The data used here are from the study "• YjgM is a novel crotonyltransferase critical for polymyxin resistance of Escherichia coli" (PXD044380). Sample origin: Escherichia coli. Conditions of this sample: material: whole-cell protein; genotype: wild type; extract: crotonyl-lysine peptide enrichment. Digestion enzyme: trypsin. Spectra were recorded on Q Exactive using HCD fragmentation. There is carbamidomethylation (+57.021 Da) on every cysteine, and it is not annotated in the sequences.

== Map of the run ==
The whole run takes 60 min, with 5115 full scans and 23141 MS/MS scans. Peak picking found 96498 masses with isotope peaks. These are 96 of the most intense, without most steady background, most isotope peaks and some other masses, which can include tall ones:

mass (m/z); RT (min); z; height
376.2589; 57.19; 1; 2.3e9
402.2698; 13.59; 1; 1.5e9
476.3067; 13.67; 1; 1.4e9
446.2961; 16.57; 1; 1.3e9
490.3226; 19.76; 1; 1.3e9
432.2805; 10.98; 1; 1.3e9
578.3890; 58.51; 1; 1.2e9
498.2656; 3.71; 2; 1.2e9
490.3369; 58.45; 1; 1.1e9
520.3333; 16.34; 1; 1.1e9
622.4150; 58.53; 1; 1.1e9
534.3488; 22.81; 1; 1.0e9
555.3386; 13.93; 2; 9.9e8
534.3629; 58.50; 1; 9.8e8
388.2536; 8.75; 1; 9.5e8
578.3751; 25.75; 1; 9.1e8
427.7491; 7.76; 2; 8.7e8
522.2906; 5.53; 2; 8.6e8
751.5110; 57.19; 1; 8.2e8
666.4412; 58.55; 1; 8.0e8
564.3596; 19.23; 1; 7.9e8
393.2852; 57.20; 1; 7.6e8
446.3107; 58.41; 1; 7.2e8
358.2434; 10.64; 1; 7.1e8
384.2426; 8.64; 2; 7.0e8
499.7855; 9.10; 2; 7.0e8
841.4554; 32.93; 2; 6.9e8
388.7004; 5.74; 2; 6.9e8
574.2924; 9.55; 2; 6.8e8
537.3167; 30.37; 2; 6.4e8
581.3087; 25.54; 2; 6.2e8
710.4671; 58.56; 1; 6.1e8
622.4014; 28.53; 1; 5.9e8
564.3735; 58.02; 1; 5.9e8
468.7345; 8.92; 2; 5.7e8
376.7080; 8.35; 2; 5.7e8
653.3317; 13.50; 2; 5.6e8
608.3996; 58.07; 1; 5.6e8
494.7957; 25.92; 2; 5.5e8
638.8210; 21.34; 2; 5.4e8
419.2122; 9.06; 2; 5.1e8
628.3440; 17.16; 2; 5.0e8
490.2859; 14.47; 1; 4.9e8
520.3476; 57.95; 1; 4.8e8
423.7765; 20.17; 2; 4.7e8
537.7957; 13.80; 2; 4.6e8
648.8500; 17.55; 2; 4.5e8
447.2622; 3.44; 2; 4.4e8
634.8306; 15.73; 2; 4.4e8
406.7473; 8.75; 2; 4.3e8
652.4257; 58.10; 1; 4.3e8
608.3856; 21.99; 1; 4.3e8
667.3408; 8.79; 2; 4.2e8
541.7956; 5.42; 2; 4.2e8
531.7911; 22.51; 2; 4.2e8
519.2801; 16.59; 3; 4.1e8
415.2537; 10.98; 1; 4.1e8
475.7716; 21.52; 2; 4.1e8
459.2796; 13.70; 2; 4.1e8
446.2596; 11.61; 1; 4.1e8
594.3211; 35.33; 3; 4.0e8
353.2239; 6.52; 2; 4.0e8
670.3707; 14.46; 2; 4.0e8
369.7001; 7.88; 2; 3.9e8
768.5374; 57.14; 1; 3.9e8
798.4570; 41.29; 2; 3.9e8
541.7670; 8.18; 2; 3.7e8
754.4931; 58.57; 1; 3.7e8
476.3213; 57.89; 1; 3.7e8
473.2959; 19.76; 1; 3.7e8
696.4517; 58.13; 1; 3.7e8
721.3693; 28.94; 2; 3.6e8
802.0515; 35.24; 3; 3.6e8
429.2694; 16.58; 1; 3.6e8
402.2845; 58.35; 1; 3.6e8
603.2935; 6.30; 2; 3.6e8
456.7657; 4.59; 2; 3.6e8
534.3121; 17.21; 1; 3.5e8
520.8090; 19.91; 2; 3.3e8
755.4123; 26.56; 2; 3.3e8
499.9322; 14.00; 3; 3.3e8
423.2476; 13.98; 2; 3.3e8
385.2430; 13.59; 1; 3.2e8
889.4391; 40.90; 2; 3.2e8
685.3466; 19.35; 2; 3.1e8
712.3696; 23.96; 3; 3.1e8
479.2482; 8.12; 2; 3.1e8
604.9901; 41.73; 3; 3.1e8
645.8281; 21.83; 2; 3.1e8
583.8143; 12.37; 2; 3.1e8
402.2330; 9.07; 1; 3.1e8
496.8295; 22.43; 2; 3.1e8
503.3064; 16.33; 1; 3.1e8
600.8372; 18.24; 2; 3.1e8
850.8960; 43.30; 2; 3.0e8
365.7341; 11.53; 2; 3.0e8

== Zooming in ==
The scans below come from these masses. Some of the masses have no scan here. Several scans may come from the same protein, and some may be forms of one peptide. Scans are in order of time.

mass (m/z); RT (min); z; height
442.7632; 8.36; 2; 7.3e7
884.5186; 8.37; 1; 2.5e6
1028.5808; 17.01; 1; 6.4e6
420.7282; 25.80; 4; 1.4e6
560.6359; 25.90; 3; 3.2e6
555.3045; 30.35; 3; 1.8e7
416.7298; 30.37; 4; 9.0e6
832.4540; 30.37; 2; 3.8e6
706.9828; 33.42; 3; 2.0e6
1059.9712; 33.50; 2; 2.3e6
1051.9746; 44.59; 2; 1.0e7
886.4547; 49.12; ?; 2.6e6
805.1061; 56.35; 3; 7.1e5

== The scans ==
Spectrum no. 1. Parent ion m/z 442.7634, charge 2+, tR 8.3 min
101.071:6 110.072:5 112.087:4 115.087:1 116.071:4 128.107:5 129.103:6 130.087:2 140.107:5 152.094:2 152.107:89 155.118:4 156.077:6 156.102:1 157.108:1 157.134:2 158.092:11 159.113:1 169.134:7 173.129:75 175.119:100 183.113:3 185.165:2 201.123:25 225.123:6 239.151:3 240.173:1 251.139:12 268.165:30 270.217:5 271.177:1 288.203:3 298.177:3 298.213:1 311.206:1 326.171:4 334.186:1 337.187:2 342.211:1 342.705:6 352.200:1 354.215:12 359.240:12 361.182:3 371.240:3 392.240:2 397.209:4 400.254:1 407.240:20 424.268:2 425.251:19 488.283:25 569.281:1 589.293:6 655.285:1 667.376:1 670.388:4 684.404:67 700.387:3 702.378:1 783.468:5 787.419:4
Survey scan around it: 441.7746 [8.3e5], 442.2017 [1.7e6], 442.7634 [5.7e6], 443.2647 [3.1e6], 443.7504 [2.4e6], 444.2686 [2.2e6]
Labelled peaks:
y1: 175.119
y2: 288.203
y3: 359.240
y4: 488.283
y5: 684.404
y5²⁺: 342.705
y6: 783.468
y6²⁺: 392.240
b2: 201.123
y1-H2O: 157.108
y1-NH3: 158.092
y2-NH3: 271.177
y3-NH3: 342.211
y5-NH3: 667.376
b2-H2O: 183.113
a2: 173.129
internal K[Crotonyl]E-CO: 298.177
internal K[Crotonyl]E: 326.171
internal K[Crotonyl]EA: 397.209
Imm-R-NH3: 112.087
Leading candidate: TVK[Crotonyl]EAIR, 99%

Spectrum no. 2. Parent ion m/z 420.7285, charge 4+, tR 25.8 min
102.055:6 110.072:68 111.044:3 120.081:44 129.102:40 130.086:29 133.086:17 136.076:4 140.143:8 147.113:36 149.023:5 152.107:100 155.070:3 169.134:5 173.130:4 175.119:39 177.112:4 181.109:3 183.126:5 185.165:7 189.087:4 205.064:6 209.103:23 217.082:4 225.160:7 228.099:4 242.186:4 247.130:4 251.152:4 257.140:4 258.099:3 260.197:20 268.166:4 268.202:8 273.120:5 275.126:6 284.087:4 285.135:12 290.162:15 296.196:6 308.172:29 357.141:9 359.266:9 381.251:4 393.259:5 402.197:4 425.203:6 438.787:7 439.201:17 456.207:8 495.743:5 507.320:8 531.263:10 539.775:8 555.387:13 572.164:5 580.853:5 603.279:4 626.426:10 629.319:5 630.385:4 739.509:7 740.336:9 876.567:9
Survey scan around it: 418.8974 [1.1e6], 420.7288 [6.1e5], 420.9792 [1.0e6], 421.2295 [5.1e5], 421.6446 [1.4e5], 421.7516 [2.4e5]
Labelled peaks:
y1: 147.113
y2: 260.197
y3: 359.266
y4: 555.387
y5: 626.426
y6: 739.509
y7: 876.567
y7²⁺: 438.787
y8²⁺: 507.320
y9²⁺: 580.853
y10²⁺: 630.385
b2: 205.064
y1-H2O: 129.102
y1-NH3: 130.086
y2-H2O: 242.186
b3-CH4SO: 228.099
b4-CH4SO: 357.141
b5-CH4SO: 456.207
b6-CH4SO: 603.279
b7-CH4SO: 740.336
internal LAK[Crotonyl]: 381.251
Imm-E: 102.055
Imm-H: 110.072
Imm-F: 120.081
Leading candidate: M[Oxidation]GSEVFHHLAK[Crotonyl]VLK, 99%

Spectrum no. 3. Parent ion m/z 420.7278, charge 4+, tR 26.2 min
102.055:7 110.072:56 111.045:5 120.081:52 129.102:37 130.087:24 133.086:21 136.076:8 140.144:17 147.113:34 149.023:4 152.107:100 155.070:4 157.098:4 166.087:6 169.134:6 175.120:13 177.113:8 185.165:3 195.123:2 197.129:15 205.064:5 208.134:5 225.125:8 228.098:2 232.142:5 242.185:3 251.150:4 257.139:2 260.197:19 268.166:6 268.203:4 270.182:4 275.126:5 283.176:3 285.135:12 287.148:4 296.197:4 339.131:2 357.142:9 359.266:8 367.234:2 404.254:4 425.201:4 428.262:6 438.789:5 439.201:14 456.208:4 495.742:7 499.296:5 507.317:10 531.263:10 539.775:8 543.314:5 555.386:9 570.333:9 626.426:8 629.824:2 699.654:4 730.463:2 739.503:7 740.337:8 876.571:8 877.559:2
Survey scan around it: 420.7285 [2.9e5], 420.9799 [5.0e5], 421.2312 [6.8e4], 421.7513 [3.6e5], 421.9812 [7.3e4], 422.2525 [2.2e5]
Same precursor as scan 2 and at about the same time. Shared peaks include scan 2's y2, y3, y4, y5, y6, y7, y7²⁺ and y8²⁺.
Labelled peaks:
y1: 147.113
y2: 260.197
y3: 359.266
y4: 555.386
y5: 626.426
y6: 739.503
y7: 876.571
y7²⁺: 438.789
y8²⁺: 507.317
b2: 205.064
y1-H2O: 129.102
y1-NH3: 130.087
y2-H2O: 242.185
b3-CH4SO: 228.098
b4-CH4SO: 357.142
b5-CH4SO: 456.208
b7-CH4SO: 740.337
internal AK[Crotonyl]V: 367.234
Imm-E: 102.055
Imm-H: 110.072
Imm-F: 120.081
Leading candidate: M[Oxidation]GSEVFHHLAK[Crotonyl]VLK, 99%

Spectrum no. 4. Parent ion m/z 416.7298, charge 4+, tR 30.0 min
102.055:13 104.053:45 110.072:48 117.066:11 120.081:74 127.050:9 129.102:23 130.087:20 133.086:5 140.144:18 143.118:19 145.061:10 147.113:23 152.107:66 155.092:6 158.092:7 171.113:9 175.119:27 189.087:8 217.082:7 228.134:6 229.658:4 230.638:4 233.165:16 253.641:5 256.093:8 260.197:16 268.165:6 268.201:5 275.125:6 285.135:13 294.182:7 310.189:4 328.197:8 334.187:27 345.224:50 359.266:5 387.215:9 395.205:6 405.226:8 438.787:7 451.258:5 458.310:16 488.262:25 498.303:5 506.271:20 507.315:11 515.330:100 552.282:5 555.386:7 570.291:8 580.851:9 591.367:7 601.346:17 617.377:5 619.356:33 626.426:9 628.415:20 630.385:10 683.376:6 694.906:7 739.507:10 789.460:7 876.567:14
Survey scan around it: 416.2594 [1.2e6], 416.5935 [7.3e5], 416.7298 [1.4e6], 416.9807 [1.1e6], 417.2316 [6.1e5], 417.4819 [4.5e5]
Compared with scan 3, the neutral mass is about 15.99 Da lighter. The peaks in common include that scan's y2, y3, y4, y5, y6, y7, y7²⁺ and y8²⁺.
Labelled peaks:
y1: 147.113
y2: 260.197
y3: 359.266
y4: 555.386
y5: 626.426
y6: 739.507
y7: 876.567
y7²⁺: 438.787
y8²⁺: 507.315
y9²⁺: 580.851
y10²⁺: 630.385
y11²⁺: 694.906
y1-H2O: 129.102
y1-NH3: 130.087
Imm-E: 102.055
Imm-M: 104.053
Imm-H: 110.072
Imm-F: 120.081
Leading candidate: MGSEVFHHLAK[Crotonyl]VLK, 99%

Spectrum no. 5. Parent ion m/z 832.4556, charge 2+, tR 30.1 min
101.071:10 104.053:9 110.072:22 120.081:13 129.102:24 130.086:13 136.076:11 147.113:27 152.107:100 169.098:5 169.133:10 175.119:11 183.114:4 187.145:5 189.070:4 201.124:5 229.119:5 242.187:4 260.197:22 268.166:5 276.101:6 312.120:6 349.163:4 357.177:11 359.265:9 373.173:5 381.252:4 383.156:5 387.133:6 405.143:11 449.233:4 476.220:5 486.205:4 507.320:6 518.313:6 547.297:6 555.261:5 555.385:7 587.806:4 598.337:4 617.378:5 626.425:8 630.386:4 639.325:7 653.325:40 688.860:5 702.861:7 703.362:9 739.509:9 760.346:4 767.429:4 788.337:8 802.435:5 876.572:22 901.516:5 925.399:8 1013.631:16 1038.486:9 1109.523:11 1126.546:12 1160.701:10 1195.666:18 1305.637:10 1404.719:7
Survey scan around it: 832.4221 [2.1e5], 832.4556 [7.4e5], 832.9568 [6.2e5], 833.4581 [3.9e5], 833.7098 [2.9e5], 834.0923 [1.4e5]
The same neutral mass as scan 4, in a different charge state and at about the same time. The peaks in common include that scan's y2, y3, y4, y5, y6, y7, y8²⁺ and y10²⁺.
Labelled peaks:
y1: 147.113
y2: 260.197
y3: 359.265
y4: 555.385
y5: 626.425
y6: 739.509
y7: 876.572
y8: 1013.631
y8²⁺: 507.320
y9: 1160.701
y10²⁺: 630.386
b2: 189.070
b3: 276.101
b4: 405.143
b7: 788.337
b8: 925.399
b9: 1038.486
b10: 1109.523
b10²⁺: 555.261
b11: 1305.637
b11²⁺: 653.325
b12: 1404.719
b12²⁺: 702.861
y1-H2O: 129.102
y1-NH3: 130.086
y2-H2O: 242.187
b4-H2O: 387.133
b5-H2O: 486.205
a7: 760.346
internal EV-CO: 201.124
internal EV: 229.119
internal AK[Crotonyl]: 268.166
internal GSEV: 373.173
internal LAK[Crotonyl]: 381.252
internal HLAK[Crotonyl]: 518.313
Imm-M: 104.053
Imm-H: 110.072
Imm-F: 120.081
b12²⁺ 13C: 703.362
Leading candidate: MGSEVFHHLAK[Crotonyl]VLK, 99%

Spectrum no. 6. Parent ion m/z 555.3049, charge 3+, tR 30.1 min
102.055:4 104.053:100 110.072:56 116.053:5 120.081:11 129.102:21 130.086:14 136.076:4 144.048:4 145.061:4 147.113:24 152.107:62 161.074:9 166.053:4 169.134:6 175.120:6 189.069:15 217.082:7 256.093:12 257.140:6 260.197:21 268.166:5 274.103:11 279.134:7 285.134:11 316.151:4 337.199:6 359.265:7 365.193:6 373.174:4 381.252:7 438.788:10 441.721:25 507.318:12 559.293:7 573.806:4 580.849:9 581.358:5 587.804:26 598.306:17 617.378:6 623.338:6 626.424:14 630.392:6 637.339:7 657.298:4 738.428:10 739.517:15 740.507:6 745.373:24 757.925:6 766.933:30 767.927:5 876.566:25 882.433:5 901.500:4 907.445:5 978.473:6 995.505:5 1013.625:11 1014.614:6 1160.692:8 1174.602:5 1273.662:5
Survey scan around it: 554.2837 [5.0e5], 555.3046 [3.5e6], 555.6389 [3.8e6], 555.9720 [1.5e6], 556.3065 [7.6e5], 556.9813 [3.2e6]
The same neutral mass as scan 4, at another charge and at about the same time. The peaks in common include that scan's y1, y2, y3, y5, y7, y7²⁺, y8²⁺ and y9²⁺.
Labelled peaks:
y1: 147.113
y2: 260.197
y3: 359.265
y5: 626.424
y7: 876.566
y7²⁺: 438.788
y8: 1013.625
y8²⁺: 507.318
y9: 1160.692
y9²⁺: 580.849
y12²⁺: 738.428
y13²⁺: 766.933
b2: 189.069
y1-H2O: 129.102
y1-NH3: 130.086
y13-H2O²⁺: 757.925
a2: 161.074
internal GS: 145.061
internal SE: 217.082
internal GSE-H2O: 256.093
internal FH-CO: 257.140
internal AK[Crotonyl]: 268.166
internal GSE: 274.103
internal FH: 285.134
internal SEV: 316.151
internal GSEV: 373.174
internal LAK[Crotonyl]: 381.252
Imm-E: 102.055
Imm-M: 104.053
Imm-H: 110.072
Imm-F: 120.081
Leading candidate: MGSEVFHHLAK[Crotonyl]VLK, 99%

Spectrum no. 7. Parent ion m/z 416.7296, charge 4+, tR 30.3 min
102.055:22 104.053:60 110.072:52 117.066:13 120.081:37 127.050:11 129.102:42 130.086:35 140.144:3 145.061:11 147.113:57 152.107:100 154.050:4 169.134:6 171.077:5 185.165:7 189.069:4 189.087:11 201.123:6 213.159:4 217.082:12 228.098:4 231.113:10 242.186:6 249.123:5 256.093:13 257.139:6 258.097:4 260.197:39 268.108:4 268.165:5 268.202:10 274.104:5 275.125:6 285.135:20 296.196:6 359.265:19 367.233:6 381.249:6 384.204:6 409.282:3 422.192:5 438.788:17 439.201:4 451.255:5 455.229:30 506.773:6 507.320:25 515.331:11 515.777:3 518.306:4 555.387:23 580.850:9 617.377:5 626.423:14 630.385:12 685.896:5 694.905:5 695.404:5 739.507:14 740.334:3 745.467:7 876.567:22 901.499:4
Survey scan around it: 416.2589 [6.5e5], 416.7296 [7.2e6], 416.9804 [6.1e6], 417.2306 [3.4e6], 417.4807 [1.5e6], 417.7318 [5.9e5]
The same precursor as scan 4 and at about the same time. The peaks in common include that scan's y5, y6, y7, y7²⁺, y8²⁺, y9²⁺, y10²⁺ and y11²⁺.
Labelled peaks:
y1: 147.113
y2: 260.197
y3: 359.265
y4: 555.387
y5: 626.423
y6: 739.507
y7: 876.567
y7²⁺: 438.788
y8²⁺: 507.320
y9²⁺: 580.850
y10²⁺: 630.385
y11²⁺: 694.905
b2: 189.069
y1-H2O: 129.102
y1-NH3: 130.086
y2-H2O: 242.186
y11-H2O²⁺: 685.896
internal GS-CO: 117.066
internal GS-H2O: 127.050
internal GS: 145.061
internal VL-CO: 185.165
internal SE-CO: 189.087
internal VL: 213.159
internal SE: 217.082
internal GSE-H2O: 256.093
internal FH-CO: 257.139
internal AK[Crotonyl]: 268.165
internal K[Crotonyl]V-CO: 268.202
internal GSE: 274.104
internal HH: 275.125
internal FH: 285.135
internal K[Crotonyl]V: 296.196
internal AK[Crotonyl]V: 367.233
internal LAK[Crotonyl]: 381.249
internal VFH: 384.204
internal K[Crotonyl]VL: 409.282
internal FHH: 422.192
internal HLAK[Crotonyl]: 518.306
Imm-E: 102.055
Imm-M: 104.053
Imm-H: 110.072
Imm-F: 120.081
y11²⁺ 13C: 695.404
Leading candidate: MGSEVFHHLAK[Crotonyl]VLK, 99%

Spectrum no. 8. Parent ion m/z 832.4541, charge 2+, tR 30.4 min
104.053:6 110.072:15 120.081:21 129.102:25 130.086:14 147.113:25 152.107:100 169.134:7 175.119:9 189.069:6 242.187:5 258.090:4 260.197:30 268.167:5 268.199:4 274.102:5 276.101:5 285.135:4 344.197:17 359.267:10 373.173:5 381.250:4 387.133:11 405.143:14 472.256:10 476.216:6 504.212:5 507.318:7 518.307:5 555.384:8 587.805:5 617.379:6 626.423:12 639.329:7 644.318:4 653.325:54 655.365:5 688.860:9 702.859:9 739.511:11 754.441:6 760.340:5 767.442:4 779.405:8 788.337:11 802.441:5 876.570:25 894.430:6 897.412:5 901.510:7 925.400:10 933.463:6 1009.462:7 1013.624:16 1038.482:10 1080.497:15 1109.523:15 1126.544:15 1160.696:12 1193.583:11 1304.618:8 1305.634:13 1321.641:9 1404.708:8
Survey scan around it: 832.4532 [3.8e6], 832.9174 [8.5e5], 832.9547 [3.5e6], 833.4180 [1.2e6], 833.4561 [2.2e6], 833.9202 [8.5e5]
The same neutral mass as scan 6, at another charge and at about the same time. Shared peaks include that scan's y1, y2, y3, y5, y7, y8, y8²⁺ and y9.
Labelled peaks:
y1: 147.113
y2: 260.197
y3: 359.267
y4: 555.384
y5: 626.423
y6: 739.511
y7: 876.570
y8: 1013.624
y8²⁺: 507.318
y9: 1160.696
b2: 189.069
b3: 276.101
b4: 405.143
b5: 504.212
b7: 788.337
b8: 925.400
b9: 1038.482
b10: 1109.523
b11: 1305.634
b11²⁺: 653.325
b12: 1404.708
b12²⁺: 702.859
y1-H2O: 129.102
y1-NH3: 130.086
y2-H2O: 242.187
b3-H2O: 258.090
b4-H2O: 387.133
b11-H2O²⁺: 644.318
a5: 476.216
a7: 760.340
internal AK[Crotonyl]: 268.167
internal GSE: 274.102
internal FH: 285.135
internal GSEV: 373.173
internal LAK[Crotonyl]: 381.250
internal HLAK[Crotonyl]: 518.307
Imm-M: 104.053
Imm-H: 110.072
Imm-F: 120.081
Leading candidate: MGSEVFHHLAK[Crotonyl]VLK, 99%

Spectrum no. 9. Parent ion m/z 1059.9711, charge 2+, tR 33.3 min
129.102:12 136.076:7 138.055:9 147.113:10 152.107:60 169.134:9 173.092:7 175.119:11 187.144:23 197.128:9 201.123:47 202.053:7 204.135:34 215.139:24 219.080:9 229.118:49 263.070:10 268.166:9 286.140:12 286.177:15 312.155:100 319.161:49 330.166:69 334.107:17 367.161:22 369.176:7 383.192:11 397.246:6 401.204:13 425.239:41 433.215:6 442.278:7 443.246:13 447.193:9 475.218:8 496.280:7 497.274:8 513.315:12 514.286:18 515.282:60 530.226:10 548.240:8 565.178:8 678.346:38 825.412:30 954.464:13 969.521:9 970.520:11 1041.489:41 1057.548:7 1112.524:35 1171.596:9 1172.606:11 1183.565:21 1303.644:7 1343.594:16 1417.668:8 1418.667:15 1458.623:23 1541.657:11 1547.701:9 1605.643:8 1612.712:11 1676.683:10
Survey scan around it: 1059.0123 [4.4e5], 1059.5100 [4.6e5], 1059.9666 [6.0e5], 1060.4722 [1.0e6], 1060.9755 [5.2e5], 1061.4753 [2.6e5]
Labelled peaks:
y1: 147.113
y2: 204.135
y3: 319.161
y4: 515.282
y5: 678.346
y6: 825.412
y7: 954.464
y8: 1041.489
y9: 1112.524
y10: 1183.565
y11: 1343.594
y12: 1458.623
y13: 1605.643
y14: 1676.683
b2: 229.118
b3: 330.166
b4: 443.246
b5: 514.286
y1-H2O: 129.102
y4-H2O: 497.274
y13-CH4SO: 1541.657
b3-H2O: 312.155
b4-H2O: 425.239
b5-H2O: 496.280
a2: 201.123
internal IT-CO: 187.144
internal IT-H2O: 197.128
internal IT: 215.139
internal AM[Oxidation]: 219.080
internal M[Oxidation]D: 263.070
internal TLA-H2O: 268.166
internal TLA: 286.177
internal AM[Oxidation]D: 334.107
internal K[Crotonyl]DG: 369.176
internal TLAM[Oxidation]: 433.215
internal LAM[Oxidation]D: 447.193
internal YK[Crotonyl]D: 475.218
Imm-Y: 136.076
Leading candidate: DITLAM[Oxidation]DCAASEFYK[Crotonyl]DGK, 99%

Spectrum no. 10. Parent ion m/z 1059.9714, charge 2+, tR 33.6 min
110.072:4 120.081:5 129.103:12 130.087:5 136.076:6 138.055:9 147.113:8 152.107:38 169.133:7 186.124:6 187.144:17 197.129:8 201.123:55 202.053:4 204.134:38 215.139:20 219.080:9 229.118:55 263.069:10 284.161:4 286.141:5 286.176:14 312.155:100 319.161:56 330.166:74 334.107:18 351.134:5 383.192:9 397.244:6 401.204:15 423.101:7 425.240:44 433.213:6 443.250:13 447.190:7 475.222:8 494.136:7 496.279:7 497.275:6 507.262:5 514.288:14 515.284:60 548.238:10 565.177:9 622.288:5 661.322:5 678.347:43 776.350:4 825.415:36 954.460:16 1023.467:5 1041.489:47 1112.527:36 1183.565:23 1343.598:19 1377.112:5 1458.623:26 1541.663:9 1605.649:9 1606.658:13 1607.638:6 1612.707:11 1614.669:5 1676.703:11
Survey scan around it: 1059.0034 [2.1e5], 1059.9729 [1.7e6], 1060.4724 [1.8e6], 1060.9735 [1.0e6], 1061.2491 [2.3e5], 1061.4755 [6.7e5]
Same precursor as scan 9 and at about the same time. Shared peaks include that scan's y7, y8, y9, y10, y11, y12, y13 and y14.
Labelled peaks:
y1: 147.113
y2: 204.134
y3: 319.161
y4: 515.284
y5: 678.347
y6: 825.415
y7: 954.460
y8: 1041.489
y9: 1112.527
y10: 1183.565
y11: 1343.598
y12: 1458.623
y13: 1605.649
y14: 1676.703
b2: 229.118
b3: 330.166
b4: 443.250
b5: 514.288
b6: 661.322
b7: 776.350
y1-H2O: 129.103
y1-NH3: 130.087
y2-H2O: 186.124
y4-H2O: 497.275
y13-CH4SO: 1541.663
b3-H2O: 312.155
b4-H2O: 425.240
b5-H2O: 496.279
a2: 201.123
internal IT-CO: 187.144
internal IT-H2O: 197.129
internal IT: 215.139
internal AM[Oxidation]: 219.080
internal M[Oxidation]D: 263.069
internal TLA: 286.176
internal AM[Oxidation]D: 334.107
internal M[Oxidation]DC: 423.101
internal TLAM[Oxidation]: 433.213
internal LAM[Oxidation]D: 447.190
internal YK[Crotonyl]D: 475.222
internal AM[Oxidation]DC: 494.136
internal FYK[Crotonyl]: 507.262
internal FYK[Crotonyl]D: 622.288
Imm-F: 120.081
Imm-Y: 136.076
y13 13C: 1606.658
Leading candidate: DITLAM[Oxidation]DCAASEFYK[Crotonyl]DGK, 99%

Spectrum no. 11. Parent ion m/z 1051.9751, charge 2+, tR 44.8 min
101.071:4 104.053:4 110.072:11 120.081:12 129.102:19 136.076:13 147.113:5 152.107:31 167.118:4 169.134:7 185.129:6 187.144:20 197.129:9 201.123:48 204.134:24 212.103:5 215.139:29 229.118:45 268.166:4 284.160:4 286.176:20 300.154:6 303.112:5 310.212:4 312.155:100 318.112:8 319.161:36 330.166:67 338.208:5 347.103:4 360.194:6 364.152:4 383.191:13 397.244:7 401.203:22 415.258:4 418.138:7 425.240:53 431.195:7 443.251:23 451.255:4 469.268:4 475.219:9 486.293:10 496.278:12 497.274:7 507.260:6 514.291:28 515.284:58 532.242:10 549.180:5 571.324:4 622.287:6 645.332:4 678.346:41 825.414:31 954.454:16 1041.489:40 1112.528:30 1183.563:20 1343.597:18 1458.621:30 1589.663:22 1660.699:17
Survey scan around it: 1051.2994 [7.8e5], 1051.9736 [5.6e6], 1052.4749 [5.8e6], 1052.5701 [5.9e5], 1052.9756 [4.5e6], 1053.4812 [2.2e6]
Compared with scan 9, this peptide measures about 15.99 Da lighter. Shared peaks include scan 9's y5, y6, y7, y8, y9, y10, y11 and y12. Moved by the same mass: that scan's y13 to 1589.663, y14 to 1660.699.
Labelled peaks:
y1: 147.113
y2: 204.134
y3: 319.161
y4: 515.284
y5: 678.346
y6: 825.414
y7: 954.454
y8: 1041.489
y9: 1112.528
y10: 1183.563
y11: 1343.597
y12: 1458.621
y13: 1589.663
y14: 1660.699
b2: 229.118
b3: 330.166
b4: 443.251
b5: 514.291
b6: 645.332
y1-H2O: 129.102
y4-H2O: 497.274
b3-H2O: 312.155
b4-H2O: 425.240
b5-H2O: 496.278
a2: 201.123
a4: 415.258
a5: 486.293
internal LA: 185.129
internal IT-CO: 187.144
internal IT-H2O: 197.129
internal IT: 215.139
internal TLA-H2O: 268.166
internal TLA: 286.176
internal CAA: 303.112
internal AMD: 318.112
internal DCA: 347.103
internal YK[Crotonyl]: 360.194
internal SEF: 364.152
internal DCAA: 418.138
internal LAMD: 431.195
internal YK[Crotonyl]D: 475.219
internal FYK[Crotonyl]: 507.260
internal YK[Crotonyl]DG: 532.242
internal FYK[Crotonyl]D: 622.287
Imm-M: 104.053
Imm-F: 120.081
Imm-Y: 136.076
Leading candidate: DITLAMDCAASEFYK[Crotonyl]DGK, 99%

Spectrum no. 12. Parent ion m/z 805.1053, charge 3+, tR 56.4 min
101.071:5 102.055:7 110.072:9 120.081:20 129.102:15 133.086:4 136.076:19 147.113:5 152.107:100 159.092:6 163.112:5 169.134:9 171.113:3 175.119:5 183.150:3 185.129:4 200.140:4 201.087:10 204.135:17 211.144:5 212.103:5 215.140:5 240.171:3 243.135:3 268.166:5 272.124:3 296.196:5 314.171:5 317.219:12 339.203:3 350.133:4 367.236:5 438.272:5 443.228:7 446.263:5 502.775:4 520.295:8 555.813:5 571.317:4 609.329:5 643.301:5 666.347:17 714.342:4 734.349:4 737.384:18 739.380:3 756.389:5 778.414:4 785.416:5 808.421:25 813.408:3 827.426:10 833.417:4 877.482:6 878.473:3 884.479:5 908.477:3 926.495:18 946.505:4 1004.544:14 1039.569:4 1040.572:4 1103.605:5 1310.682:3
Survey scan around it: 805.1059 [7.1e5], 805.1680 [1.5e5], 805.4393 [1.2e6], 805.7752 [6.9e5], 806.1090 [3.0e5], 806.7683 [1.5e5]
Labelled peaks:
y1: 147.113
y2: 204.135
y3: 317.219
y4: 446.263
y5: 609.329
y6: 666.347
y7: 737.384
y8: 808.421
y9: 1004.544
y9²⁺: 502.775
y10: 1103.605
b2: 171.113
b5: 443.228
b7: 643.301
b8: 756.389
b9: 827.426
b10: 926.495
y1-H2O: 129.102
b10-H2O: 908.477
internal AL: 185.129
internal AE: 201.087
internal EL-CO: 215.140
internal K[Crotonyl]A-CO: 240.171
internal EL: 243.135
internal K[Crotonyl]A: 268.166
internal AEA: 272.124
internal VK[Crotonyl]: 296.196
internal EAL: 314.171
internal K[Crotonyl]AA: 339.203
internal GYE: 350.133
internal AVK[Crotonyl]: 367.236
internal AVK[Crotonyl]A: 438.272
Imm-E: 102.055
Imm-Y: 136.076
Leading candidate: LGSNAEALAVIAEAVK[Crotonyl]AAGYELGK, 90%

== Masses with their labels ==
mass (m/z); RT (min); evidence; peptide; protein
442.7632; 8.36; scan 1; TVK[Crotonyl]EAIR; eno
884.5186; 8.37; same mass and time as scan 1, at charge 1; TVK[Crotonyl]EAIR; eno
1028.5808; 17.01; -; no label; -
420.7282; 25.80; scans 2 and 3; M[Oxidation]GSEVFHHLAK[Crotonyl]VLK; eno
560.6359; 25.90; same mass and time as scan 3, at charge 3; M[Oxidation]GSEVFHHLAK[Crotonyl]VLK; eno
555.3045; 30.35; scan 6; MGSEVFHHLAK[Crotonyl]VLK; eno
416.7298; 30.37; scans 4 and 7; MGSEVFHHLAK[Crotonyl]VLK; eno
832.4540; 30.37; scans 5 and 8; MGSEVFHHLAK[Crotonyl]VLK; eno
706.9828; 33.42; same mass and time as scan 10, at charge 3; DITLAM[Oxidation]DCAASEFYK[Crotonyl]DGK; eno
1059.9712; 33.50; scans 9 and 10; DITLAM[Oxidation]DCAASEFYK[Crotonyl]DGK; eno
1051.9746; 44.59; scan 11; DITLAMDCAASEFYK[Crotonyl]DGK; eno
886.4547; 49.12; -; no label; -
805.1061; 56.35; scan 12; LGSNAEALAVIAEAVK[Crotonyl]AAGYELGK; eno

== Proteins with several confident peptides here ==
- Scans 1, 2, 3, 4, 5, 6, 7, 8, 9, 10, 11 and 12: 4 peptides of Enolase (eno, P0A6Q1). These scans cover residues 178-198 and 216-257 of its 432 residues.